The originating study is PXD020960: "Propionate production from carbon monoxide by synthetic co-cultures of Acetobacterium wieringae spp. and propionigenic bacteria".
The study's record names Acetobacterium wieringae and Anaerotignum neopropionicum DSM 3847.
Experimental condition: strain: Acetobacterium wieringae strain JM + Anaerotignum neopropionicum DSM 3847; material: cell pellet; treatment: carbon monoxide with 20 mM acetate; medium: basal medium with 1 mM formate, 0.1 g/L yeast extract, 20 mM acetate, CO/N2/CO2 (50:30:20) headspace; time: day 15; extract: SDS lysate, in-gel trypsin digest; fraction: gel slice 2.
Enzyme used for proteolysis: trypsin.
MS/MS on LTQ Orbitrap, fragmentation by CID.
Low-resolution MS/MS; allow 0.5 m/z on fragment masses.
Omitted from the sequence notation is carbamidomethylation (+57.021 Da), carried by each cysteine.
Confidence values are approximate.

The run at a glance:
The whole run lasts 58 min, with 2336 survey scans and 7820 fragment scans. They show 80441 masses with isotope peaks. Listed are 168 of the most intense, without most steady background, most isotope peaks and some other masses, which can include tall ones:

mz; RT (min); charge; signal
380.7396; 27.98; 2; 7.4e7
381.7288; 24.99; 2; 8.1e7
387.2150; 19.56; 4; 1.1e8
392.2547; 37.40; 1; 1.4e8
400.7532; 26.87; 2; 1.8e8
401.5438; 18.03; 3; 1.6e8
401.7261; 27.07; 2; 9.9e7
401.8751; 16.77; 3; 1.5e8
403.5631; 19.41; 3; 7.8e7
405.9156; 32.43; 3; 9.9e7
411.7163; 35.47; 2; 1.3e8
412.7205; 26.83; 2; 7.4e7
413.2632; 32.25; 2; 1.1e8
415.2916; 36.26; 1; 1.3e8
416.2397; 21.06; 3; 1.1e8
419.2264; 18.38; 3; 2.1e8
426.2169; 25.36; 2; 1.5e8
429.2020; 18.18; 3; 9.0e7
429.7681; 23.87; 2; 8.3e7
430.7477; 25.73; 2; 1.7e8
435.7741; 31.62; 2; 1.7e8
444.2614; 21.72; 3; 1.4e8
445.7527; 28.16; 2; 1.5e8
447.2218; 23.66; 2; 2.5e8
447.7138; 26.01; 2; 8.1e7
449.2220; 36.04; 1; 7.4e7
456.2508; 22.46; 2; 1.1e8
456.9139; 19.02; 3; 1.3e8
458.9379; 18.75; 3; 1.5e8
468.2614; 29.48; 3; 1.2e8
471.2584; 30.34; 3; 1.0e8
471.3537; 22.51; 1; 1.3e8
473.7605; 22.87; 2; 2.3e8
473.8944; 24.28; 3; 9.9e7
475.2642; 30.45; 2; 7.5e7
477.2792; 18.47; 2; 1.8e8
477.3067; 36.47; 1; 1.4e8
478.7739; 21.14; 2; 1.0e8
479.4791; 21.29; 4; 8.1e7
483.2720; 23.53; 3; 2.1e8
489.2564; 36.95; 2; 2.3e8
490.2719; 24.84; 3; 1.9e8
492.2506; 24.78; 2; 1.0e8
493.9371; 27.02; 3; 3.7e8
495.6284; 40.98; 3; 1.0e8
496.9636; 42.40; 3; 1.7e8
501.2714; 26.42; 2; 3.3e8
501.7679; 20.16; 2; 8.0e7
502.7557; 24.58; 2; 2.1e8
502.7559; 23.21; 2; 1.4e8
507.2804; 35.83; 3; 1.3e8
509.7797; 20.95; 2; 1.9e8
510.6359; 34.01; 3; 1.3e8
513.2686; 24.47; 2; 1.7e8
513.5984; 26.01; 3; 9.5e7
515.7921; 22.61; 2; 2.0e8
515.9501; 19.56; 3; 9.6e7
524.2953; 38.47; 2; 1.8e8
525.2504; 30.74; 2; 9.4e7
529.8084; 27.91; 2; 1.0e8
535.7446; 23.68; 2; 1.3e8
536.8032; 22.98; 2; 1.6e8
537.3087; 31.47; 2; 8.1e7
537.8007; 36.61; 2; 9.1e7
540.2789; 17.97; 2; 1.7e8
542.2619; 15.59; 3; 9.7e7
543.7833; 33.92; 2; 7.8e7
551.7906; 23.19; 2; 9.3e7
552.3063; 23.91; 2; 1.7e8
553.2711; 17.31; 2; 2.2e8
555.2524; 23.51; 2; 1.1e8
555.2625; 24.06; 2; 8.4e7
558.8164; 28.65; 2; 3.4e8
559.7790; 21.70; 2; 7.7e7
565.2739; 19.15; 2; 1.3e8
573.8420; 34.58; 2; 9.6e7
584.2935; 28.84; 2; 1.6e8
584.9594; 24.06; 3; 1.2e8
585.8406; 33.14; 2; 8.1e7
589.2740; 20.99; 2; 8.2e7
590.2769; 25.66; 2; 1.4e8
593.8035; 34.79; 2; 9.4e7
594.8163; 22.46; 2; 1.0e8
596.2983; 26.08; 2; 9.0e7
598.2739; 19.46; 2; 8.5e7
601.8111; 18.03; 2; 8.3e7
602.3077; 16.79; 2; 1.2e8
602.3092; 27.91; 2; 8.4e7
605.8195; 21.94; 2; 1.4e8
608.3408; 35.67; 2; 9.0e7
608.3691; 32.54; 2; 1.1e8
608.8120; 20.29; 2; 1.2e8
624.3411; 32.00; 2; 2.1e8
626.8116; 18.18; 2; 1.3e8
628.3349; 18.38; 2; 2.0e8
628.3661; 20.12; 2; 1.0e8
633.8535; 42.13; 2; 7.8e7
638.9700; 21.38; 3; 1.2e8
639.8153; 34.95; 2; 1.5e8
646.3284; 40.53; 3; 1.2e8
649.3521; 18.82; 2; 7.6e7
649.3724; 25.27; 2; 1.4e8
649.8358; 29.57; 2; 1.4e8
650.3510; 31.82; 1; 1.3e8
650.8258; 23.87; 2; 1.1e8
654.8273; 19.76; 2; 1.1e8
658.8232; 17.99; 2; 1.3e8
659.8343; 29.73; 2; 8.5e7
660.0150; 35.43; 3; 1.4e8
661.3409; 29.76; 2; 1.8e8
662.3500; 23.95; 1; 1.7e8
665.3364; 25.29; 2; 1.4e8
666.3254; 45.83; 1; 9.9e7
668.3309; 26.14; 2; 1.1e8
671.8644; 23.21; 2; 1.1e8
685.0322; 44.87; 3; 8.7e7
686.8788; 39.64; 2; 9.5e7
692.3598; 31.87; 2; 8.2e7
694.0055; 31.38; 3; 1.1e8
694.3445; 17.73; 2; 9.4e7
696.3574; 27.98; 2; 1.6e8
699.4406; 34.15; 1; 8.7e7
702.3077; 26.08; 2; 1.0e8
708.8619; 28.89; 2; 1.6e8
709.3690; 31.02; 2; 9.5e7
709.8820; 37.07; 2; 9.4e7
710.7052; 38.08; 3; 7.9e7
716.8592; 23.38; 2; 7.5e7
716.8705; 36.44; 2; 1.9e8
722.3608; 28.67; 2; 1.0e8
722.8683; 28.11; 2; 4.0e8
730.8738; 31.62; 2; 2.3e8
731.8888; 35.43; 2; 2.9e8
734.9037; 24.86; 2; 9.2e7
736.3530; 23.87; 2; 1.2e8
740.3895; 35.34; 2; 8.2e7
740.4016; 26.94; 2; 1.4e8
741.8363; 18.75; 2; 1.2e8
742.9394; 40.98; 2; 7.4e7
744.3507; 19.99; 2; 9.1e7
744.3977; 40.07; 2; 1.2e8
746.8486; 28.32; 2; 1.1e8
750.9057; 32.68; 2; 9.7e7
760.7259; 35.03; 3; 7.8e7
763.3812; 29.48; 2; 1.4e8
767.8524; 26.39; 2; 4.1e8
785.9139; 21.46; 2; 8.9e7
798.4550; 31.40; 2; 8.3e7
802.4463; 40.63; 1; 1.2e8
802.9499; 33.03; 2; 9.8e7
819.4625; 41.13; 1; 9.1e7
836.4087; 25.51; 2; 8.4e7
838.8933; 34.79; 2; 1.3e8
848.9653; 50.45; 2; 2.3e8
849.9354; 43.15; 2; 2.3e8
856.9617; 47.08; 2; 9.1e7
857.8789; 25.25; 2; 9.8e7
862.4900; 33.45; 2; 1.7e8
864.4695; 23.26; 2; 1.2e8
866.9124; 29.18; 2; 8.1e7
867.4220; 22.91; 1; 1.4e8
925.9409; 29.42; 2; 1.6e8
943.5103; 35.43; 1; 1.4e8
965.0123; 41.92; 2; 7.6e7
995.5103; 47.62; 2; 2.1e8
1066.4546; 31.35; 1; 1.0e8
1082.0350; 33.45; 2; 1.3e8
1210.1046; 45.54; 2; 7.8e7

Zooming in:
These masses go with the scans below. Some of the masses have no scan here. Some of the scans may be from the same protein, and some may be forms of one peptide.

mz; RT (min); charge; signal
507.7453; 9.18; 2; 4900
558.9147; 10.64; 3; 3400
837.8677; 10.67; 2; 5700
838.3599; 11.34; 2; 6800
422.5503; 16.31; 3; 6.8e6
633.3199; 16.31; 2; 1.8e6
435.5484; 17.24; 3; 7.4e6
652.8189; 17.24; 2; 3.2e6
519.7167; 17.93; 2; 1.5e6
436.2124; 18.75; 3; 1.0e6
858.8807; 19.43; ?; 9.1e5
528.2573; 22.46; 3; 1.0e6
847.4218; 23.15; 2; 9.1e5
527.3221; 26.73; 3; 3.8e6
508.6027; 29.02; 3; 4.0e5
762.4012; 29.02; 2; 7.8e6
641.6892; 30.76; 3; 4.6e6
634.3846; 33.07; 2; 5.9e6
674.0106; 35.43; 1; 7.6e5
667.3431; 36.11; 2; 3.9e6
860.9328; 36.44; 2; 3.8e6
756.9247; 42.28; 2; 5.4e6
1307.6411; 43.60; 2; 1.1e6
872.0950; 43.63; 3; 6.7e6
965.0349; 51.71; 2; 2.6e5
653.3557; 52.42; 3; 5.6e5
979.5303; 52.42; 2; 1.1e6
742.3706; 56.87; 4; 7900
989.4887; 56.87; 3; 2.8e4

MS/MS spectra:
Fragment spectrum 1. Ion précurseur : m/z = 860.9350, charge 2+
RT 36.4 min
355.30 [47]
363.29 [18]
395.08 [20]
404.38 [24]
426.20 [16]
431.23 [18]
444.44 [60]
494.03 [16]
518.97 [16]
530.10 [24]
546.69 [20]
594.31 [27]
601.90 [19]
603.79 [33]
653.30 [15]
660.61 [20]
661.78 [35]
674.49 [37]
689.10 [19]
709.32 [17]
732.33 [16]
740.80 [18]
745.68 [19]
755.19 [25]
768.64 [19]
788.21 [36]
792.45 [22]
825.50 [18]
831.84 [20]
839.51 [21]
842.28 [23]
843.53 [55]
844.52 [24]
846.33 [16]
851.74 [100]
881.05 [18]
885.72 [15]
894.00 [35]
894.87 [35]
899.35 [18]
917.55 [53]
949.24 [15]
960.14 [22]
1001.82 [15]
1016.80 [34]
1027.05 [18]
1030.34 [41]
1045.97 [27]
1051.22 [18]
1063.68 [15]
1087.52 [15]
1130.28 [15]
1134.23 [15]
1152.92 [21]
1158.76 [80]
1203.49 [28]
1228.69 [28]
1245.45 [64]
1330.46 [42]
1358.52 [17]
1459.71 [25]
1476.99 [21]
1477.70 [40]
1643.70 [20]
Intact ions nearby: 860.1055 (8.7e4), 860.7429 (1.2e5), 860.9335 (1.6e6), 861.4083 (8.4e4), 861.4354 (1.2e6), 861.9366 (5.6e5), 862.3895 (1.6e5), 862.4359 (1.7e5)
Top hit: FNTISQINEMVAEPK [0.99]
Annotation:
* 444.44 = y4
* 674.49 = y6
* 917.55 = y8
* 1030.34 = y9
* 1158.76 = y10
* 1245.45 = y11
* 1358.52 = y12
* 363.29 = b3
* 1477.70 = b13
* 426.20 = y4-H2O
* 1228.69 = y11-NH3
* 1459.71 = y13 or b13-H2O
* 851.74 = p-H2O 2+

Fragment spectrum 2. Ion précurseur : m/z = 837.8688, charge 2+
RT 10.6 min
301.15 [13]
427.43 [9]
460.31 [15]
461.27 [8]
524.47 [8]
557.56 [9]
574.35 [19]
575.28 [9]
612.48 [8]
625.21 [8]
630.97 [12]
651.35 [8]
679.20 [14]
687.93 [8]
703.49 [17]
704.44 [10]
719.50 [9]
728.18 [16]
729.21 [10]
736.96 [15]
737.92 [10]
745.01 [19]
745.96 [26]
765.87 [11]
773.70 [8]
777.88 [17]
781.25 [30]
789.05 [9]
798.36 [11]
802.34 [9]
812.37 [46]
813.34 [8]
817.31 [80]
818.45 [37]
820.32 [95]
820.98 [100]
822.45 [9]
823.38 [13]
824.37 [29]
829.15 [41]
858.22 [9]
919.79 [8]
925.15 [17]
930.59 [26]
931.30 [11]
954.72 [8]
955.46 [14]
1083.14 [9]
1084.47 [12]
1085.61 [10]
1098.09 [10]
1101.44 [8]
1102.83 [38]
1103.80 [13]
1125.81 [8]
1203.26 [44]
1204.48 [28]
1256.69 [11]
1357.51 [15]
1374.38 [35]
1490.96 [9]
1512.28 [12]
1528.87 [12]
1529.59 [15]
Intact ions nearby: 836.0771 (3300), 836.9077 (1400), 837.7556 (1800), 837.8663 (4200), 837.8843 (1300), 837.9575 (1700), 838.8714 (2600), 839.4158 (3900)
Top hit: NADGNTGDINENGQQK [0.99]
Annotation:
* 460.31 = y4
* 574.35 = y5
* 703.49 = y6
* 817.31 = y7
* 930.59 = y8
* 1102.83 = y10
* 1203.26 = y11
* 1374.38 = y13
* 687.93 = y13 2+
* 301.15 = b3
* 858.22 = b9
* 1101.44 = b11
* 1528.87 = b15
* 612.48 = b7-H2O
* 728.18 = b8-NH3
* 955.46 = b10-NH3
* 1084.47 = b11-NH3 or y10-H2O
* 829.15 = p-H2O 2+
* 575.28 = y5 13C
* 729.21 = b8-NH3 13C
* 818.45 = y7 13C
* 1103.80 = y10 13C

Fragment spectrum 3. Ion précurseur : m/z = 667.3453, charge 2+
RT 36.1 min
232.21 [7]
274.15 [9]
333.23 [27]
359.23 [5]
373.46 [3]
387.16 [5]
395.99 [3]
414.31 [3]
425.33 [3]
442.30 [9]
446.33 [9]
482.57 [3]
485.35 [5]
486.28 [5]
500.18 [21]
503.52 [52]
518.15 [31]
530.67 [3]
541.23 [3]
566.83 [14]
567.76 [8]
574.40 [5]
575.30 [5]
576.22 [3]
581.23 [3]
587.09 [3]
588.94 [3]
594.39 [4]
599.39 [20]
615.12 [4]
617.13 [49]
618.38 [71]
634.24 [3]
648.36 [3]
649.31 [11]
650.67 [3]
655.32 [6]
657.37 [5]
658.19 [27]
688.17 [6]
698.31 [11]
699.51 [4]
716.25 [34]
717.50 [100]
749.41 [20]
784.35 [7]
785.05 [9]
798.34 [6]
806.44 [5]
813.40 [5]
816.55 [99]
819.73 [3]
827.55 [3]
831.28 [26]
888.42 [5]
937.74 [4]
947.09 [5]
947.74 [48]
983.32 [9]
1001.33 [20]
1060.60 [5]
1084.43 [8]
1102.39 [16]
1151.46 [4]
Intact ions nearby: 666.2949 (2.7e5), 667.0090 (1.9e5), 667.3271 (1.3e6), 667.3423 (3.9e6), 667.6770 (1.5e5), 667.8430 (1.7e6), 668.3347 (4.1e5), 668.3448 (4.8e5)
Top hit: TGDLMVVDGLTGR [0.99]
Annotation:
* 232.21 = y2
* 333.23 = y3
* 446.33 = y4
* 503.52 = y5
* 618.38 = y6
* 717.50 = y7
* 816.55 = y8
* 947.74 = y9
* 1060.60 = y10
* 274.15 = b3
* 387.16 = b4
* 518.15 = b5
* 716.25 = b7
* 831.28 = b8
* 888.42 = b9
* 1001.33 = b10
* 1102.39 = b11
* 485.35 = y5-H2O
* 486.28 = y5-NH3
* 798.34 = y8-H2O
* 500.18 = b5-H2O
* 599.39 = b6-H2O
* 698.31 = b7-H2O
* 813.40 = b8-H2O
* 1084.43 = b11-H2O
* 617.13 = y12 2+ or b6
* 658.19 = p-H2O 2+

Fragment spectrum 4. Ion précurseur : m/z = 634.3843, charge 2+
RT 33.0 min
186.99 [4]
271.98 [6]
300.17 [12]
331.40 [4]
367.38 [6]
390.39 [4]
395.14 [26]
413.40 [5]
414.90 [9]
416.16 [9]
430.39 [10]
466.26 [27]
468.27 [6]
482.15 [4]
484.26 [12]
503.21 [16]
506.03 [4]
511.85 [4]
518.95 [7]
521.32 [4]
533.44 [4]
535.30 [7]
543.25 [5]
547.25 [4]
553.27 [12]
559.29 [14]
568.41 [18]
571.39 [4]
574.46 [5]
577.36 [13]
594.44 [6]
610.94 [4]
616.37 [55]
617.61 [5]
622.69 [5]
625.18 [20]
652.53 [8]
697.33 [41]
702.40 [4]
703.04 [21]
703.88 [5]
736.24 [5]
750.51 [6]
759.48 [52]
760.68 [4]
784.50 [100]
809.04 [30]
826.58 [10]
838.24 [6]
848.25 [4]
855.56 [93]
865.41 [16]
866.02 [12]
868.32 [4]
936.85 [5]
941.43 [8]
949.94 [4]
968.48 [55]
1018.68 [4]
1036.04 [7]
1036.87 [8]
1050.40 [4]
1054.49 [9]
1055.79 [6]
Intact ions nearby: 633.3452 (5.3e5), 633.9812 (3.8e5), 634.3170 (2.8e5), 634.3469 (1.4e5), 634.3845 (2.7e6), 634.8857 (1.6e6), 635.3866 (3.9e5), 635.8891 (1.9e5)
Top hit: EGIIASPGIVIAK [0.99]
Annotation:
* 430.39 = y4
* 697.33 = y7
* 784.50 = y8
* 855.56 = y9
* 968.48 = y10
* 186.99 = b2
* 300.17 = b3
* 484.26 = b5
* 571.39 = b6
* 395.14 = b4-H2O
* 466.26 = b5-H2O
* 553.27 = b6-H2O
* 625.18 = p-H2O 2+

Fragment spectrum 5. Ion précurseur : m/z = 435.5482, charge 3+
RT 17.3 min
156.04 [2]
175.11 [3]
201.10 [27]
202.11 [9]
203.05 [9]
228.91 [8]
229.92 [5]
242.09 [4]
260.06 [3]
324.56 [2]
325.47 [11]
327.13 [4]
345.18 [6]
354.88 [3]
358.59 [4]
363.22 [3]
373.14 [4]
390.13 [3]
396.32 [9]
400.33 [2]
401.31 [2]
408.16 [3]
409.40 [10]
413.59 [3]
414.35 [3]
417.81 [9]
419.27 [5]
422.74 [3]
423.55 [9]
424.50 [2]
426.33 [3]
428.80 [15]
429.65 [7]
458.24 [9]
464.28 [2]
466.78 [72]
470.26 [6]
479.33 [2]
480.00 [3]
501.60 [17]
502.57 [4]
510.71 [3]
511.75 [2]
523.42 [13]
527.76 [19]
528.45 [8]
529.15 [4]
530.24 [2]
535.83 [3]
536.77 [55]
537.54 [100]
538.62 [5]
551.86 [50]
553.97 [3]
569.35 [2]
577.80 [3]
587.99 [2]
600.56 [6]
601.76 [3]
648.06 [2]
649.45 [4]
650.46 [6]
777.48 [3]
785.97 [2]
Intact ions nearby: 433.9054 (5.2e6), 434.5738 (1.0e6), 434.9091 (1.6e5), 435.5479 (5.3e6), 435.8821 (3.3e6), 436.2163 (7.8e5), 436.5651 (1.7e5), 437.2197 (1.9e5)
Top hit: DSGIDGAEDLKGK [0.90]
Annotation:
* 409.40 = y8 2+
* 466.78 = y9 2+
* 523.42 = y10 2+
* 551.86 = y11 2+
* 260.06 = b3
* 242.09 = b3-H2O
* 175.11 = a2

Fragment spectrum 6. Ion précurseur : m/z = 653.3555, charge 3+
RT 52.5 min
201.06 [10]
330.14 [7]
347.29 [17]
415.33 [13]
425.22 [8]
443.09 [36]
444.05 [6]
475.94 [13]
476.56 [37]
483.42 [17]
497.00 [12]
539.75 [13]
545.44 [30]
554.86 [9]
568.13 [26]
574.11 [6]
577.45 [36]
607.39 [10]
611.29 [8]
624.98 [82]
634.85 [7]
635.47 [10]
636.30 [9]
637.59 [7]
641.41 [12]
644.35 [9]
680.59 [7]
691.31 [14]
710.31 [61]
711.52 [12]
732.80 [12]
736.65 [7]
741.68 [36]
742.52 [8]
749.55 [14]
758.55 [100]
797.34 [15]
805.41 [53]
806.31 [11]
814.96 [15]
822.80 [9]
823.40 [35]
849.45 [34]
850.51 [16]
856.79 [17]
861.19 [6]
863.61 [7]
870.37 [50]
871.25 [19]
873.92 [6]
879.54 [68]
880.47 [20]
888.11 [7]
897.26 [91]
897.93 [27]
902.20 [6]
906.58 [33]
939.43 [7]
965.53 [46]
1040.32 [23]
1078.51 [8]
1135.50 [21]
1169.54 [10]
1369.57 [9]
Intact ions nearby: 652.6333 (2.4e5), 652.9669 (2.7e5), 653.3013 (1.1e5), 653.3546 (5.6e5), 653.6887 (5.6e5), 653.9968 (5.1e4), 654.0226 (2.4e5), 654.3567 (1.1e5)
Top hit: SLEIPAVLGLCDITETVK [0.99]
Annotation:
* 347.29 = y3
* 805.41 = y7
* 965.53 = y8
* 483.42 = y8 2+
* 1078.51 = y9
* 539.75 = y9 2+
* 1135.50 = y10
* 624.98 = y11 2+
* 758.55 = y14 2+
* 814.96 = y15 2+
* 879.54 = y16 2+
* 201.06 = b2
* 443.09 = b4
* 611.29 = b6
* 823.40 = b8
* 634.85 = b12 2+
* 691.31 = b13 2+
* 741.68 = b14 2+
* 856.79 = b16 2+
* 906.58 = b17 2+
* 749.55 = y14-H2O 2+
* 425.22 = b4-H2O
* 732.80 = b14-H2O 2+
* 797.34 = b15-H2O 2+
* 568.13 = y10 2+ or b11-H2O 2+
* 577.45 = b11 2+ or y5
* 710.31 = b7 or y13 2+
* 444.05 = b4 13C
* 806.31 = y7 13C

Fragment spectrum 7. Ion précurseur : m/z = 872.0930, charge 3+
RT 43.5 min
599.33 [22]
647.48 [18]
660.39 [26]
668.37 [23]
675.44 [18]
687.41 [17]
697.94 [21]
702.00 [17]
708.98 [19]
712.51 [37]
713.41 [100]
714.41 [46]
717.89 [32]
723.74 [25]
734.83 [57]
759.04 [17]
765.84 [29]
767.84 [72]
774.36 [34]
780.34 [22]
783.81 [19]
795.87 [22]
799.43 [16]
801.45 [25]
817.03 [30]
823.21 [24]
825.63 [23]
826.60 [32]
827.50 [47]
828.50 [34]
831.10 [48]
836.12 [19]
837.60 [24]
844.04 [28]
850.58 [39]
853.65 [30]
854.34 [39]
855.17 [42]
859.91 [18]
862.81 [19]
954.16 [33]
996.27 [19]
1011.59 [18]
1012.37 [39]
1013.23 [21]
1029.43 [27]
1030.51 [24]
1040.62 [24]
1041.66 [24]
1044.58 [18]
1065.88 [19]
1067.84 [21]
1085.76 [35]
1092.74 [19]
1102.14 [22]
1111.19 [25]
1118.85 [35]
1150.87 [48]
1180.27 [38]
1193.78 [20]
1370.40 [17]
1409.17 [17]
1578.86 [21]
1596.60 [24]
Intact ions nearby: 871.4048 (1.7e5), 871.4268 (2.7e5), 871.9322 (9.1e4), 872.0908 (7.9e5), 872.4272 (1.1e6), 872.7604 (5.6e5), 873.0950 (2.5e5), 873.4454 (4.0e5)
Top hit: ANPDESLQVLLDNQNEENFPLSK [0.90]
Annotation:
* 660.39 = y11 2+
* 717.89 = y12 2+
* 774.36 = y13 2+
* 831.10 = y14 2+
* 1044.58 = y18 2+
* 855.17 = b8
* 954.16 = b9
* 1180.27 = b11
* 826.60 = b15 2+
* 1012.37 = b18 2+
* 1085.76 = b19 2+

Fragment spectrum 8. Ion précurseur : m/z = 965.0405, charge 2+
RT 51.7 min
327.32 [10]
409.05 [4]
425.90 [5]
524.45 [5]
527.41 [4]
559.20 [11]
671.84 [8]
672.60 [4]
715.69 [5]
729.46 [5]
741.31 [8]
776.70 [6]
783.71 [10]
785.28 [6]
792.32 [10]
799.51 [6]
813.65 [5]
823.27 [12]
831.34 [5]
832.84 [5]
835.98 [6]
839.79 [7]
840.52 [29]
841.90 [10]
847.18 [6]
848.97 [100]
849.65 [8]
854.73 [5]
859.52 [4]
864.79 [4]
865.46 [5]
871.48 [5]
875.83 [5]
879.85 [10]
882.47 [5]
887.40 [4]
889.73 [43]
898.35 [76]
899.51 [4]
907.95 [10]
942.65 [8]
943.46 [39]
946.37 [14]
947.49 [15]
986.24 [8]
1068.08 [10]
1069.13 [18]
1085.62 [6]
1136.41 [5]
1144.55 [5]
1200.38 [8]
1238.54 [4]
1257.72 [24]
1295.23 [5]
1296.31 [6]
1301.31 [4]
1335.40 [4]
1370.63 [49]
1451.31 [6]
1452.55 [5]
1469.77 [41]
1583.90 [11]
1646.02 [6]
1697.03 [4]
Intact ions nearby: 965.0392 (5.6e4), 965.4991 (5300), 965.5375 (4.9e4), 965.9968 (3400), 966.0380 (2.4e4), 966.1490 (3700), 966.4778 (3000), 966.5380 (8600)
Top hit: GILSEKTDVSNLIVNLVD [0.90]
Annotation:
* 559.20 = y5
* 785.28 = y7
* 1085.62 = y10
* 1646.02 = y15
* 823.27 = y15 2+
* 879.85 = y16 2+
* 729.46 = b7
* 943.46 = b9
* 1144.55 = b11
* 1257.72 = b12
* 1370.63 = b13
* 1469.77 = b14
* 1583.90 = b15
* 792.32 = b15 2+
* 1697.03 = b16
* 848.97 = b16 2+
* 898.35 = b17 2+
* 882.47 = y8-NH3
* 889.73 = b17-H2O 2+

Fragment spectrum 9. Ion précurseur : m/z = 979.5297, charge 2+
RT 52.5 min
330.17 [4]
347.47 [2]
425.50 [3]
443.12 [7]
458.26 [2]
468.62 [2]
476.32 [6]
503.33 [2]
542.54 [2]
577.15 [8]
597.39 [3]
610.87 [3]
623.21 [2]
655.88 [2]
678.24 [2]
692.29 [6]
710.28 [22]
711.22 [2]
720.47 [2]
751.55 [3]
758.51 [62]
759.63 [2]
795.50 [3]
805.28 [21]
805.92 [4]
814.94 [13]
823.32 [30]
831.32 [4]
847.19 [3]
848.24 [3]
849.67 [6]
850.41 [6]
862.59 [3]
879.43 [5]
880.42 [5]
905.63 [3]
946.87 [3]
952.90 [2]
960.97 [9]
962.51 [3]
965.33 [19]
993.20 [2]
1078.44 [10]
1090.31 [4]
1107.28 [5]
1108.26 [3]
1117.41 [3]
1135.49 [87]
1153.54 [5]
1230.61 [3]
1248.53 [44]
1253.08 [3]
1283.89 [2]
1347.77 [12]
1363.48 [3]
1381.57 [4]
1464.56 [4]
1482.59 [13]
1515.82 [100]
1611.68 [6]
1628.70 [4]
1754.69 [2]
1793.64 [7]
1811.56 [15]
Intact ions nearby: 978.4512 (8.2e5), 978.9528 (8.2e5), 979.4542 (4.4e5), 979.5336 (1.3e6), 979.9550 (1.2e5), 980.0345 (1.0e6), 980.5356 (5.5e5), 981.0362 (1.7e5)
The same neutral mass as scan 6, in a different charge state and at about the same time. Shared peaks include scan 6's b8, y7, y8, y9, y10, y14 2+, y15 2+ and y16 2+.
Top hit: SLEIPAVLGLCDITETVK [0.99]
Annotation:
* 577.15 = y5
* 805.28 = y7
* 965.33 = y8
* 1078.44 = y9
* 1135.49 = y10
* 1248.53 = y11
* 1347.77 = y12
* 1515.82 = y14
* 758.51 = y14 2+
* 1628.70 = y15
* 814.94 = y15 2+
* 879.43 = y16 2+
* 443.12 = b4
* 710.28 = b7
* 823.32 = b8
* 880.42 = b9
* 1153.54 = b11
* 1381.57 = b13
* 1482.59 = b14
* 1611.68 = b15
* 1117.41 = y10-H2O
* 1230.61 = y11-H2O
* 692.29 = b7-H2O
* 1464.56 = b14-H2O
* 795.50 = a8
* 711.22 = b7 13C

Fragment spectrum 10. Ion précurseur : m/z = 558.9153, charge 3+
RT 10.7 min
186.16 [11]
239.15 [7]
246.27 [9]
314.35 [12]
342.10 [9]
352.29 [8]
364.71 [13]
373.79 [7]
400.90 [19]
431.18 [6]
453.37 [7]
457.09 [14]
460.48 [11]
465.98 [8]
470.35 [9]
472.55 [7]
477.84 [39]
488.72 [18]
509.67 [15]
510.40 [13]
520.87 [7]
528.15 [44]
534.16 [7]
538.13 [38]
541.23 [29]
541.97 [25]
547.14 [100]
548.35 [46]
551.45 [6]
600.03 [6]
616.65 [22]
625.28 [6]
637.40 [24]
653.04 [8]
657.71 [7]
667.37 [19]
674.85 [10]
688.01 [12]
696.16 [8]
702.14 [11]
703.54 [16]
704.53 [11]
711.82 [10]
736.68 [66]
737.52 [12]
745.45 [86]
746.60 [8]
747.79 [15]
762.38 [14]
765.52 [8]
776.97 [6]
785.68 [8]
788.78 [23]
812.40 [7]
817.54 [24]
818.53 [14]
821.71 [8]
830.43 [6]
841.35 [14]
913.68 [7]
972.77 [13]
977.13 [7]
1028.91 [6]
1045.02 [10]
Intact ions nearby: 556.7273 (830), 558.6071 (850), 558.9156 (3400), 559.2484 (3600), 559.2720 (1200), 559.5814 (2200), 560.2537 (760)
The same neutral mass as scan 2, at another charge and at about the same time. The peaks in common include scan 2's y4, y6, y7 and y13 2+.
Top hit: NADGNTGDINENGQQK [0.99]
Annotation:
* 460.48 = y4
* 703.54 = y6
* 352.29 = y6 2+
* 817.54 = y7
* 465.98 = y8 2+
* 688.01 = y13 2+
* 186.16 = b2
* 551.45 = b11 2+
* 457.09 = y8-H2O 2+
* 736.68 = y14-H2O 2+
* 477.84 = b10-H2O 2+
* 745.45 = b8 or y14 2+
* 818.53 = y7 13C

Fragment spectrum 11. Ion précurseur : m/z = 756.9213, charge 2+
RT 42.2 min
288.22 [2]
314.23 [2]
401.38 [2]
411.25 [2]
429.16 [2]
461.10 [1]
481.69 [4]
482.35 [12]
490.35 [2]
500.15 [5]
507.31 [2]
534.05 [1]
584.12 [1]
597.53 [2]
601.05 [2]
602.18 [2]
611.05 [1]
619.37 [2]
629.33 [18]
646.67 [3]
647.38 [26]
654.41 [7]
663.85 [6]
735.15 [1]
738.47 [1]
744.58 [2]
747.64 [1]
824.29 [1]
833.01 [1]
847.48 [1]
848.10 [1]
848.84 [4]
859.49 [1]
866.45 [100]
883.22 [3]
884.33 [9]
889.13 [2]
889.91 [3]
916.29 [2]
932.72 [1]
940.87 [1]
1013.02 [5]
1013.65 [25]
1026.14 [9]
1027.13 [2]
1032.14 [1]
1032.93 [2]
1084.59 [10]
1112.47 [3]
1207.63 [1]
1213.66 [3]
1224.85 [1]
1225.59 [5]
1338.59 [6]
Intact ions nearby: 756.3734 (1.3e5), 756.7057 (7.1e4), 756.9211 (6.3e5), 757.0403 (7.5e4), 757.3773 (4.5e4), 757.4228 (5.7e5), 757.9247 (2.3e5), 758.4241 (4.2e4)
Top hit: SVLEAFPDGPVIIR [0.99]
Annotation:
* 288.22 = y2
* 597.53 = y5
* 654.41 = y6
* 866.45 = y8
* 1084.59 = y10
* 1213.66 = y11
* 663.85 = y12 2+
* 647.38 = b6
* 1112.47 = b11
* 1225.59 = b12
* 1338.59 = b13
* 411.25 = b4-H2O
* 629.33 = b6-H2O
* 619.37 = a6
* 482.35 = y4-H2O or b5-H2O
* 1013.65 = y9 or b10

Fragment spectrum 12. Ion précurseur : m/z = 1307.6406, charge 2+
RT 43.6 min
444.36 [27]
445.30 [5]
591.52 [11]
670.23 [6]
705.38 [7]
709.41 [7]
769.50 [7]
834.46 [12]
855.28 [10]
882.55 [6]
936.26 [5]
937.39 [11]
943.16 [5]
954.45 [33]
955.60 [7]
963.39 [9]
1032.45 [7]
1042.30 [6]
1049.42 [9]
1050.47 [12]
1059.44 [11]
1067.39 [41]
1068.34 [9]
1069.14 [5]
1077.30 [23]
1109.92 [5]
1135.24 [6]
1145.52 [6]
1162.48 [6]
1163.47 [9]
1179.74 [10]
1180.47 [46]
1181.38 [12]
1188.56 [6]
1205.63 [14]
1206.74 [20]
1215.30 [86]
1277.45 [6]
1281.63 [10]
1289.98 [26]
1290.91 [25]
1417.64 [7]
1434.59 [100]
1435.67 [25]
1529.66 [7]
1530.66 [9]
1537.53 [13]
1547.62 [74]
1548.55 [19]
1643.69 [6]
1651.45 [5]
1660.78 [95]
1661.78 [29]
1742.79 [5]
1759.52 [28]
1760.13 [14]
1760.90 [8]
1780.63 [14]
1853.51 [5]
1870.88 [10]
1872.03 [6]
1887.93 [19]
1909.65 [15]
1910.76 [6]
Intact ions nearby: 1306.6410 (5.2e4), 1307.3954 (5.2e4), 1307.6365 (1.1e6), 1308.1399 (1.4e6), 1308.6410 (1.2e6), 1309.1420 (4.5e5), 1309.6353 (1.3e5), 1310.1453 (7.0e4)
The same neutral mass as scan 7, in a different charge state and at about the same time. The peaks in common include scan 7's b8, b9 and b11.
Top hit: ANPDESLQVLLDNQNEENFPLSK [0.99]
Annotation:
* 444.36 = y4
* 591.52 = y5
* 705.38 = y6
* 834.46 = y7
* 963.39 = y8
* 1077.30 = y9
* 1205.63 = y10
* 1434.59 = y12
* 1547.62 = y13
* 1660.78 = y14
* 1759.52 = y15
* 1887.93 = y16
* 1215.30 = y21 2+
* 855.28 = b8
* 954.45 = b9
* 1067.39 = b10
* 1180.47 = b11
* 1537.53 = b14
* 1780.63 = b16
* 1909.65 = b17
* 1059.44 = y9-H2O
* 1188.56 = y10-NH3
* 1417.64 = y12-NH3
* 1529.66 = y13-H2O
* 1530.66 = y13-NH3
* 1643.69 = y14-NH3
* 1742.79 = y15-NH3
* 1870.88 = y16-NH3
* 936.26 = b9-H2O
* 937.39 = b9-NH3
* 1049.42 = b10-H2O
* 1050.47 = b10-NH3
* 1162.48 = b11-H2O
* 1163.47 = b11-NH3
* 1277.45 = b12-H2O
* 445.30 = y4 13C
* 955.60 = b9 13C
* 1068.34 = b10 13C
* 1181.38 = b11 13C
* 1435.67 = y12 13C
* 1548.55 = y13 13C
* 1661.78 = y14 13C
* 1872.03 = y16-NH3 13C
* 1910.76 = b17 13C

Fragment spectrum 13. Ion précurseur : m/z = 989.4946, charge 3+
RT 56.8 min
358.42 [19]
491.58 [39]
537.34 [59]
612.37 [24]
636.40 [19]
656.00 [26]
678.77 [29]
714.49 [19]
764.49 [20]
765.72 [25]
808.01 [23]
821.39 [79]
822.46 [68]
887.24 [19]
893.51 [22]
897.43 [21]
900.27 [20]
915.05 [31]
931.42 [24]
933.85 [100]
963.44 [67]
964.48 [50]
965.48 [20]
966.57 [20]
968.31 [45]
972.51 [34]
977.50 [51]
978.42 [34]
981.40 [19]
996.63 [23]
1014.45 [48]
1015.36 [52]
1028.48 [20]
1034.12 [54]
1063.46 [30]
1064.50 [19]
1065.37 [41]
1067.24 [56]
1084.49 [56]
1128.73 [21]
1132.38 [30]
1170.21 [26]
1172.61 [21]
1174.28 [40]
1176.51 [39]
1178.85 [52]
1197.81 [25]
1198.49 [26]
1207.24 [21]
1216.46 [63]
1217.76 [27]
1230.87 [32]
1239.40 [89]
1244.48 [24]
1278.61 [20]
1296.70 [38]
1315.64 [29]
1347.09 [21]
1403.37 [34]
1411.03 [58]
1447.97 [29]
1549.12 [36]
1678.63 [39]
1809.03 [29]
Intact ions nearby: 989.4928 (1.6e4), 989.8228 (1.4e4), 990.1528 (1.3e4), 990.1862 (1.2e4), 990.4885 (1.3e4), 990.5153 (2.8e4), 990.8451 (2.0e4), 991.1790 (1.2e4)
Top hit: AALNEITSTLSNTMTEINVAAGQVDM[+15.9949]GAK [0.90]
Annotation:
* 537.34 = y5
* 636.40 = y6
* 764.49 = y7
* 821.39 = y8
* 963.44 = y10
* 1176.51 = y12
* 933.85 = y18 2+
* 612.37 = b6
* 1014.45 = b10
* 1411.03 = b28 2+
* 996.63 = b10-H2O
* 1198.49 = b12-NH3
* 887.24 = b17-H2O 2+
* 1084.49 = y21 2+ or b11-NH3
* 1347.09 = b26 2+ or y26-H2O 2+
* 1447.97 = y28 2+ or b14
* 964.48 = y10 13C

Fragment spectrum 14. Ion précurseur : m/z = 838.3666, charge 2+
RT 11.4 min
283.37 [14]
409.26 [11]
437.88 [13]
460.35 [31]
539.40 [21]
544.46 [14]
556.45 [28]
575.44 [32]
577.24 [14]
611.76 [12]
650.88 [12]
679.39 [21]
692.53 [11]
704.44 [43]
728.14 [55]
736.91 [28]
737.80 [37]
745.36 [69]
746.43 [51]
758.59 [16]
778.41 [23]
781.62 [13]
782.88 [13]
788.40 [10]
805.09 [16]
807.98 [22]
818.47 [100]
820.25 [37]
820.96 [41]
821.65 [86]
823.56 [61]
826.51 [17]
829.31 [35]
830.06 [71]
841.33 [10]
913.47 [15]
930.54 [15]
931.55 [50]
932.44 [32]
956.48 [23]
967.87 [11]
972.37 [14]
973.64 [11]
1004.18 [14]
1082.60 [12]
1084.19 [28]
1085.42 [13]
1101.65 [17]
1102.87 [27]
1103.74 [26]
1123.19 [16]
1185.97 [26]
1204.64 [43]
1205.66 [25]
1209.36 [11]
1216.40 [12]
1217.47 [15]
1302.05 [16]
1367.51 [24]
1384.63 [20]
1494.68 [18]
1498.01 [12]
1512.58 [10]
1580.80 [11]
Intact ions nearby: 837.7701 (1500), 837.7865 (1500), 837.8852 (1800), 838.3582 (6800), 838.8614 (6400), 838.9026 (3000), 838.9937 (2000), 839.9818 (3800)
Top hit: NADGNTGDINEN[+0.9840]GQQK [0.98]
Annotation:
* 460.35 = y4
* 575.44 = y5
* 704.44 = y6
* 818.47 = y7
* 931.55 = y8
* 1204.64 = y11
* 781.62 = y15 2+
* 745.36 = b8
* 972.37 = b10
* 1101.65 = b11
* 841.33 = b9-NH3
* 1384.63 = b14-NH3
* 1512.58 = b15-NH3
* 829.31 = p-H2O 2+
* 932.44 = y8 13C
* 1205.66 = y11 13C

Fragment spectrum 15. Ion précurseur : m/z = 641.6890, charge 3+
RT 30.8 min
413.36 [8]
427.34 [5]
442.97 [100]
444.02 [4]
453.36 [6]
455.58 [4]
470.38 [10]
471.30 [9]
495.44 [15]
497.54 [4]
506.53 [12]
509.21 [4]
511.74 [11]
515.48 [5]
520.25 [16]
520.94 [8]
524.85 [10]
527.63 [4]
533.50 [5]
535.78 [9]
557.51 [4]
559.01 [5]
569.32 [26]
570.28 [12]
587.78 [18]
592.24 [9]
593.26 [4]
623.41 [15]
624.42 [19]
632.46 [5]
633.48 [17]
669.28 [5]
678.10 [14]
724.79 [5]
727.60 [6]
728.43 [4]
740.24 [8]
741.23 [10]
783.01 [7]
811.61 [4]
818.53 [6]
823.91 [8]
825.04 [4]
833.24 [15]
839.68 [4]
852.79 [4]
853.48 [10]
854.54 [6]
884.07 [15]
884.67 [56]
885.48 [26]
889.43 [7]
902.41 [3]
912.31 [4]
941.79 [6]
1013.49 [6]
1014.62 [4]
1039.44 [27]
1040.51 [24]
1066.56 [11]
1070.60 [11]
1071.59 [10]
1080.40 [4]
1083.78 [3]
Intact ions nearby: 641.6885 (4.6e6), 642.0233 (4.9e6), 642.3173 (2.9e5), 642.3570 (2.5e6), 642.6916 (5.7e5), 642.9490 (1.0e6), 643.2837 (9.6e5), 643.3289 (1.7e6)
Top hit: KVELVGNIGEPNDAAGVLK [0.90]
Annotation:
* 884.67 = y9
* 442.97 = y9 2+
* 1013.49 = y10
* 1070.60 = y11
* 535.78 = y11 2+
* 592.24 = y12 2+
* 678.10 = y14 2+
* 727.60 = y15 2+
* 470.38 = b4
* 569.32 = b5
* 853.48 = b8
* 1039.44 = b10
* 520.25 = b10 2+
* 783.01 = b16 2+
* 570.28 = b5 13C
* 854.54 = b8 13C
* 885.48 = y9 13C
* 1014.62 = y10 13C

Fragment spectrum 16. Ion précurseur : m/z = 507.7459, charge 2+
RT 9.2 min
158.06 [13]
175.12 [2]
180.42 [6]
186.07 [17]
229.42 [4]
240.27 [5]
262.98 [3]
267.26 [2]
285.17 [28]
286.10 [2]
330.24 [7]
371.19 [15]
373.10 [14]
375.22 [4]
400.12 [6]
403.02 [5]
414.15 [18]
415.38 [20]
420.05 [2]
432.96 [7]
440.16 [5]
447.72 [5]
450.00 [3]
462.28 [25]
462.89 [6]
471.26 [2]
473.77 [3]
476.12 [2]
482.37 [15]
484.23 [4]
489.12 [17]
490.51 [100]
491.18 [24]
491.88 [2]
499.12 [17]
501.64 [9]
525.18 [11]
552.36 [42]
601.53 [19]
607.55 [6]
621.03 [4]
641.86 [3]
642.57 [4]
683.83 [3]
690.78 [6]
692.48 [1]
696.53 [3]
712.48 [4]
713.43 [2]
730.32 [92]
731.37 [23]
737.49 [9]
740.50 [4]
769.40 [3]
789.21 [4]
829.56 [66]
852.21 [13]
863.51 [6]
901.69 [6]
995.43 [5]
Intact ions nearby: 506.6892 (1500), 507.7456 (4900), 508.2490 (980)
Top hit: NAVENNPEK [0.95]
Annotation:
* 373.10 = y3
* 730.32 = y6
* 829.56 = y7
* 415.38 = y7 2+
* 186.07 = b2
* 285.17 = b3
* 414.15 = b4
* 267.26 = b3-H2O
* 158.06 = a2
* 731.37 = y6 13C

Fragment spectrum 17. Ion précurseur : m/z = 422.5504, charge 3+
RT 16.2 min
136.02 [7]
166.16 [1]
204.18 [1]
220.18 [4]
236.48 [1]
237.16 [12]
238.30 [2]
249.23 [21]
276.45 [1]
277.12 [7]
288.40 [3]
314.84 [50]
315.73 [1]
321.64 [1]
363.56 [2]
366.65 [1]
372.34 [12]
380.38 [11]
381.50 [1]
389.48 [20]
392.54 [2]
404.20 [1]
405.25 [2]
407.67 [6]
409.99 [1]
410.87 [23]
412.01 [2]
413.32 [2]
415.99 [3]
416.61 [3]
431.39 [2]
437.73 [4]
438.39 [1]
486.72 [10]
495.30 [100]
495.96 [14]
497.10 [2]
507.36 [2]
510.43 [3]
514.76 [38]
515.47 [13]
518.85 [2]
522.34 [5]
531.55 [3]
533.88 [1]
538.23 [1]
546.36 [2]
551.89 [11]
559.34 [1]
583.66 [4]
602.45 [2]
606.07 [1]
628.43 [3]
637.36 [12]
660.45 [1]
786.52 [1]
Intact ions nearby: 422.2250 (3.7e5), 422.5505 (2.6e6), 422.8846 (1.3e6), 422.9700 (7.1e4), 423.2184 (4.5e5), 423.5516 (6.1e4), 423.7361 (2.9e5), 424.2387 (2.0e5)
Top hit: YIDDVNDKVGK [0.99]
Annotation:
* 380.38 = y7 2+
* 437.73 = y8 2+
* 495.30 = y9 2+
* 277.12 = b2
* 249.23 = a2
* 486.72 = y9-NH3 2+ or y9-H2O 2+
* 416.61 = p-H2O 3+

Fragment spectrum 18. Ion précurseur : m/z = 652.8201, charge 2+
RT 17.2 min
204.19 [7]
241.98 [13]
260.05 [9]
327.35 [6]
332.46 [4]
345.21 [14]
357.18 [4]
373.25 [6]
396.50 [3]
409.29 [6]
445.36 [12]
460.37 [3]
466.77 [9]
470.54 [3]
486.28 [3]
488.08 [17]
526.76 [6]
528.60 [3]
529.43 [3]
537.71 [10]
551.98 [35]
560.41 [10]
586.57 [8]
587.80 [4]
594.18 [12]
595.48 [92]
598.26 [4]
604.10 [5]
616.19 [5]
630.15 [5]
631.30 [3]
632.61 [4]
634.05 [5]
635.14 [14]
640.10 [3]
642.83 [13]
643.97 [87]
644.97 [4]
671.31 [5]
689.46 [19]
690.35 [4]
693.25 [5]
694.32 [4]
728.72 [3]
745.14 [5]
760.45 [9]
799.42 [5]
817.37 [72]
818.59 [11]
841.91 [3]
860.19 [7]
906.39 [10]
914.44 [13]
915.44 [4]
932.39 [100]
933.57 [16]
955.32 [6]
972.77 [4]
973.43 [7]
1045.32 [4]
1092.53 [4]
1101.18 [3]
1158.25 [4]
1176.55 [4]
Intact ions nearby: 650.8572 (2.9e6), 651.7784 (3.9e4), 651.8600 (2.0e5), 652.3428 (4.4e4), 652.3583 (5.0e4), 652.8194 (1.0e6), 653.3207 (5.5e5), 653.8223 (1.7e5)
Same neutral mass as scan 5, at another charge and at about the same time. Shared peaks include that scan's b3, y8 2+, y9 2+ and y11 2+.
Top hit: DSGIDGAEDLKGK [0.99]
Annotation:
* 204.19 = y2
* 445.36 = y4
* 560.41 = y5
* 689.46 = y6
* 760.45 = y7
* 817.37 = y8
* 409.29 = y8 2+
* 932.39 = y9
* 466.77 = y9 2+
* 551.98 = y11 2+
* 595.48 = y12 2+
* 260.05 = b3
* 373.25 = b4
* 488.08 = b5
* 616.19 = b7
* 745.14 = b8
* 860.19 = b9
* 973.43 = b10
* 671.31 = y6-H2O
* 799.42 = y8-H2O
* 914.44 = y9-H2O
* 241.98 = b3-H2O
* 598.26 = b7-H2O
* 955.32 = b10-H2O
* 345.21 = a4 or y6 2+
* 643.97 = p-H2O 2+
* 690.35 = y6 13C
* 933.57 = y9 13C

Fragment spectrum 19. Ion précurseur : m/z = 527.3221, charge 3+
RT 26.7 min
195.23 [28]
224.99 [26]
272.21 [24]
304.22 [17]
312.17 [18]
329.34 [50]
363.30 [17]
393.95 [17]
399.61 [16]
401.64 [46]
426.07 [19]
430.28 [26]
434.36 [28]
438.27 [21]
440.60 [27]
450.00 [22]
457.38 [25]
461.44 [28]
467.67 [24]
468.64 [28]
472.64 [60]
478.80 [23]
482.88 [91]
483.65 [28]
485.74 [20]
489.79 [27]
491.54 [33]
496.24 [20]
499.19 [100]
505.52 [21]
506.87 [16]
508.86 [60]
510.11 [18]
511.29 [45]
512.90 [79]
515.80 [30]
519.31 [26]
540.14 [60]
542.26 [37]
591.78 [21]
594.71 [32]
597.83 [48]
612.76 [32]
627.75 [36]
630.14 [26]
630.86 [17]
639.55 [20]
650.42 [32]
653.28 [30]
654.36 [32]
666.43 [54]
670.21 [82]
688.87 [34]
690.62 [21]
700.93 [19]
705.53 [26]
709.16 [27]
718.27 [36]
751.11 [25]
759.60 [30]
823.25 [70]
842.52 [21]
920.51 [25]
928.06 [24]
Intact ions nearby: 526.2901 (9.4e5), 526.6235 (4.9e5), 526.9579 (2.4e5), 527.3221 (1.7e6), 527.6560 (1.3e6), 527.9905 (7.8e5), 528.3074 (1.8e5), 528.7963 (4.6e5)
Top hit: no peptide assigned

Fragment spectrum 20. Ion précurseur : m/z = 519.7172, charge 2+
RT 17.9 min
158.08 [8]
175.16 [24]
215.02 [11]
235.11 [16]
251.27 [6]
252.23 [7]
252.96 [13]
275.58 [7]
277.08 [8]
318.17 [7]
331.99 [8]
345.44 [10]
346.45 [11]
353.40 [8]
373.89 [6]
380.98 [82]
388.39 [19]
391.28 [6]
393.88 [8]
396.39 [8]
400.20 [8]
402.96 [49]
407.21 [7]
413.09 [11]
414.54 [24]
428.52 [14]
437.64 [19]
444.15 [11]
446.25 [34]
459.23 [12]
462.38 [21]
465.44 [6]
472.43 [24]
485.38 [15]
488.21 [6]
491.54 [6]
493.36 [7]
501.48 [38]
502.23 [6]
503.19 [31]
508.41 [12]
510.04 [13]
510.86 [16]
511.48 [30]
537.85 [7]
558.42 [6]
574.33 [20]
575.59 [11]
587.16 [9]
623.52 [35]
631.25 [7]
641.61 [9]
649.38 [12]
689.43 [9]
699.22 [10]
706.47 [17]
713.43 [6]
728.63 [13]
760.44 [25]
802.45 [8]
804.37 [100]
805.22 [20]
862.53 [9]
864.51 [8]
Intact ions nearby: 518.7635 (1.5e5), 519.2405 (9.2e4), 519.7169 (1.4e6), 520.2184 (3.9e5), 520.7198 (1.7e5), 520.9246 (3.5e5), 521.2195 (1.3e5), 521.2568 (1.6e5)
Top hit: FSDDDFHR [0.99]
Annotation:
* 175.16 = y1
* 459.23 = y3
* 574.33 = y4
* 689.43 = y5
* 345.44 = y5 2+
* 804.37 = y6
* 402.96 = y6 2+
* 446.25 = y7 2+
* 235.11 = b2
* 864.51 = b7
* 158.08 = y1-NH3
* 510.86 = p-H2O 2+
* 805.22 = y6 13C

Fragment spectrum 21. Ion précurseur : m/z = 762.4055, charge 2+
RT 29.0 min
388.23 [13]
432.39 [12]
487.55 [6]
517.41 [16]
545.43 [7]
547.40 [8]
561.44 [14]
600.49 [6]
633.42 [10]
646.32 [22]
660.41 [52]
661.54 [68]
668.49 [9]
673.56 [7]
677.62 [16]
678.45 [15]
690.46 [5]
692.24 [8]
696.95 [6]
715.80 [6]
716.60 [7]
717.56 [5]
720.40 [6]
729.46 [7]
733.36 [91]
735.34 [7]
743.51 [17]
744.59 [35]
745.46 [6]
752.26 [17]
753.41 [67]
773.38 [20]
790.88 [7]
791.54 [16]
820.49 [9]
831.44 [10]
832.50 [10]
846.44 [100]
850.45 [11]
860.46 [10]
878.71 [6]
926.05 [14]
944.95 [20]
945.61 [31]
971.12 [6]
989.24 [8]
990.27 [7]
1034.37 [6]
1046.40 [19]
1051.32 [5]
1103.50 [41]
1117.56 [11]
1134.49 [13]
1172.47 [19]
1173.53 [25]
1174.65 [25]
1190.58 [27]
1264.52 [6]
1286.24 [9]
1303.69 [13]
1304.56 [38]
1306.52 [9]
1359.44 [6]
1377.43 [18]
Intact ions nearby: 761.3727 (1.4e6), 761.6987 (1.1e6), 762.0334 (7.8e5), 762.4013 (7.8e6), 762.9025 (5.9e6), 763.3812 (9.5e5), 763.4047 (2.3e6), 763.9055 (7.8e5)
Top hit: IGYSGTVLSEEQIK [0.99]
Annotation:
* 388.23 = y3
* 517.41 = y4
* 646.32 = y5
* 733.36 = y6
* 846.44 = y7
* 945.61 = y8
* 1046.40 = y9
* 1103.50 = y10
* 1190.58 = y11
* 677.62 = y12 2+
* 791.54 = b8
* 1264.52 = b12
* 1173.53 = y11-NH3
* 668.49 = y12-H2O 2+
* 696.95 = y13-H2O 2+
* 561.44 = b6-H2O
* 660.41 = b7-H2O
* 773.38 = b8-H2O
* 860.46 = b9-H2O
* 850.45 = a9
* 753.41 = p-H2O 2+

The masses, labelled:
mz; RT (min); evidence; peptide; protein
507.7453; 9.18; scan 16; NAVENNPEK; Putative thiamine biosynthesis protein (A0A136WHW1)
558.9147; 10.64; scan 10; NADGNTGDINENGQQK; Putative thiamine biosynthesis protein (A0A136WHW1)
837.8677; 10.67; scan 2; NADGNTGDINENGQQK; Putative thiamine biosynthesis protein (A0A136WHW1)
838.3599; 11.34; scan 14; NADGNTGDINEN[+0.9840]GQQK; Putative thiamine biosynthesis protein (A0A136WHW1)
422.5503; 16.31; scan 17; YIDDVNDKVGK; LCP family protein (A0ABY6HFA3)
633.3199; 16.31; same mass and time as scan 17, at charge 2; YIDDVNDKVGK; LCP family protein (A0ABY6HFA3)
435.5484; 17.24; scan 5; DSGIDGAEDLKGK; Putative thiamine biosynthesis protein (A0A136WHW1)
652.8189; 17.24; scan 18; DSGIDGAEDLKGK; Putative thiamine biosynthesis protein (A0A136WHW1)
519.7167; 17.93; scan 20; FSDDDFHR; LCP family protein (A0ABY6HFA3)
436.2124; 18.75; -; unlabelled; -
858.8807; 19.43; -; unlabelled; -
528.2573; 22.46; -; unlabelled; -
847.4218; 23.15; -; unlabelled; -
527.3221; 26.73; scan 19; unlabelled; -
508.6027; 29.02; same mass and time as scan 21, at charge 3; IGYSGTVLSEEQIK; Putative thiamine biosynthesis protein (A0A136WHW1)
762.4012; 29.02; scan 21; IGYSGTVLSEEQIK; Putative thiamine biosynthesis protein (A0A136WHW1)
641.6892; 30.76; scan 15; KVELVGNIGEPNDAAGVLK; ptsI
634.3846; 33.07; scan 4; EGIIASPGIVIAK; ptsI
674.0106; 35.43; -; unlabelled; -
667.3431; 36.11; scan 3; TGDLMVVDGLTGR; ptsI
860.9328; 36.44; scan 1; FNTISQINEMVAEPK; LCP family protein (A0ABY6HFA3)
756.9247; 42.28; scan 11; SVLEAFPDGPVIIR; ptsI
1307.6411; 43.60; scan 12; ANPDESLQVLLDNQNEENFPLSK; Putative thiamine biosynthesis protein (A0A136WHW1)
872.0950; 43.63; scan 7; ANPDESLQVLLDNQNEENFPLSK; Putative thiamine biosynthesis protein (A0A136WHW1)
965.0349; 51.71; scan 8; GILSEKTDVSNLIVNLVD; Putative thiamine biosynthesis protein (A0A136WHW1)
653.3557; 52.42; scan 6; SLEIPAVLGLCDITETVK; ptsI
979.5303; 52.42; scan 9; SLEIPAVLGLCDITETVK; ptsI
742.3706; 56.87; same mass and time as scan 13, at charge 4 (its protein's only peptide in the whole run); AALNEITSTLSNTMTEINVAAGQVDM[+15.9949]GAK; HAMP domain-containing protein (A0A5D0WLL8) (rests on one peptide)
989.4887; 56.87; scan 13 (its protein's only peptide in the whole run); AALNEITSTLSNTMTEINVAAGQVDM[+15.9949]GAK; HAMP domain-containing protein (A0A5D0WLL8) (rests on one peptide)

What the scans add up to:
- Scans 1, 17 and 20: 3 peptides of LCP family protein (LNN31_01185, A0ABY6HFA3, Acetobacterium wieringae). These scans cover residues 25-39, 176-186 and 212-219 of its 505 residues.
- Scans 2, 5, 7, 8, 10, 12, 14, 16, 18 and 21: 6 peptides of Putative thiamine biosynthesis protein (CLNEO_01630, A0A136WHW1, Anaerotignum neopropionicum). These scans cover residues 27-42, 137-149, 151-164, 240-248, 265-287 and 327-344 of its 344 residues.
- Scans 3, 4, 6, 9, 11 and 15: 5 peptides of Phosphoenolpyruvate-protein phosphotransferase (ptsI, A0A1F2PG68, Acetobacterium wieringae). These scans cover residues 5-17, 196-226, 268-286 and 319-332 of its 577 residues.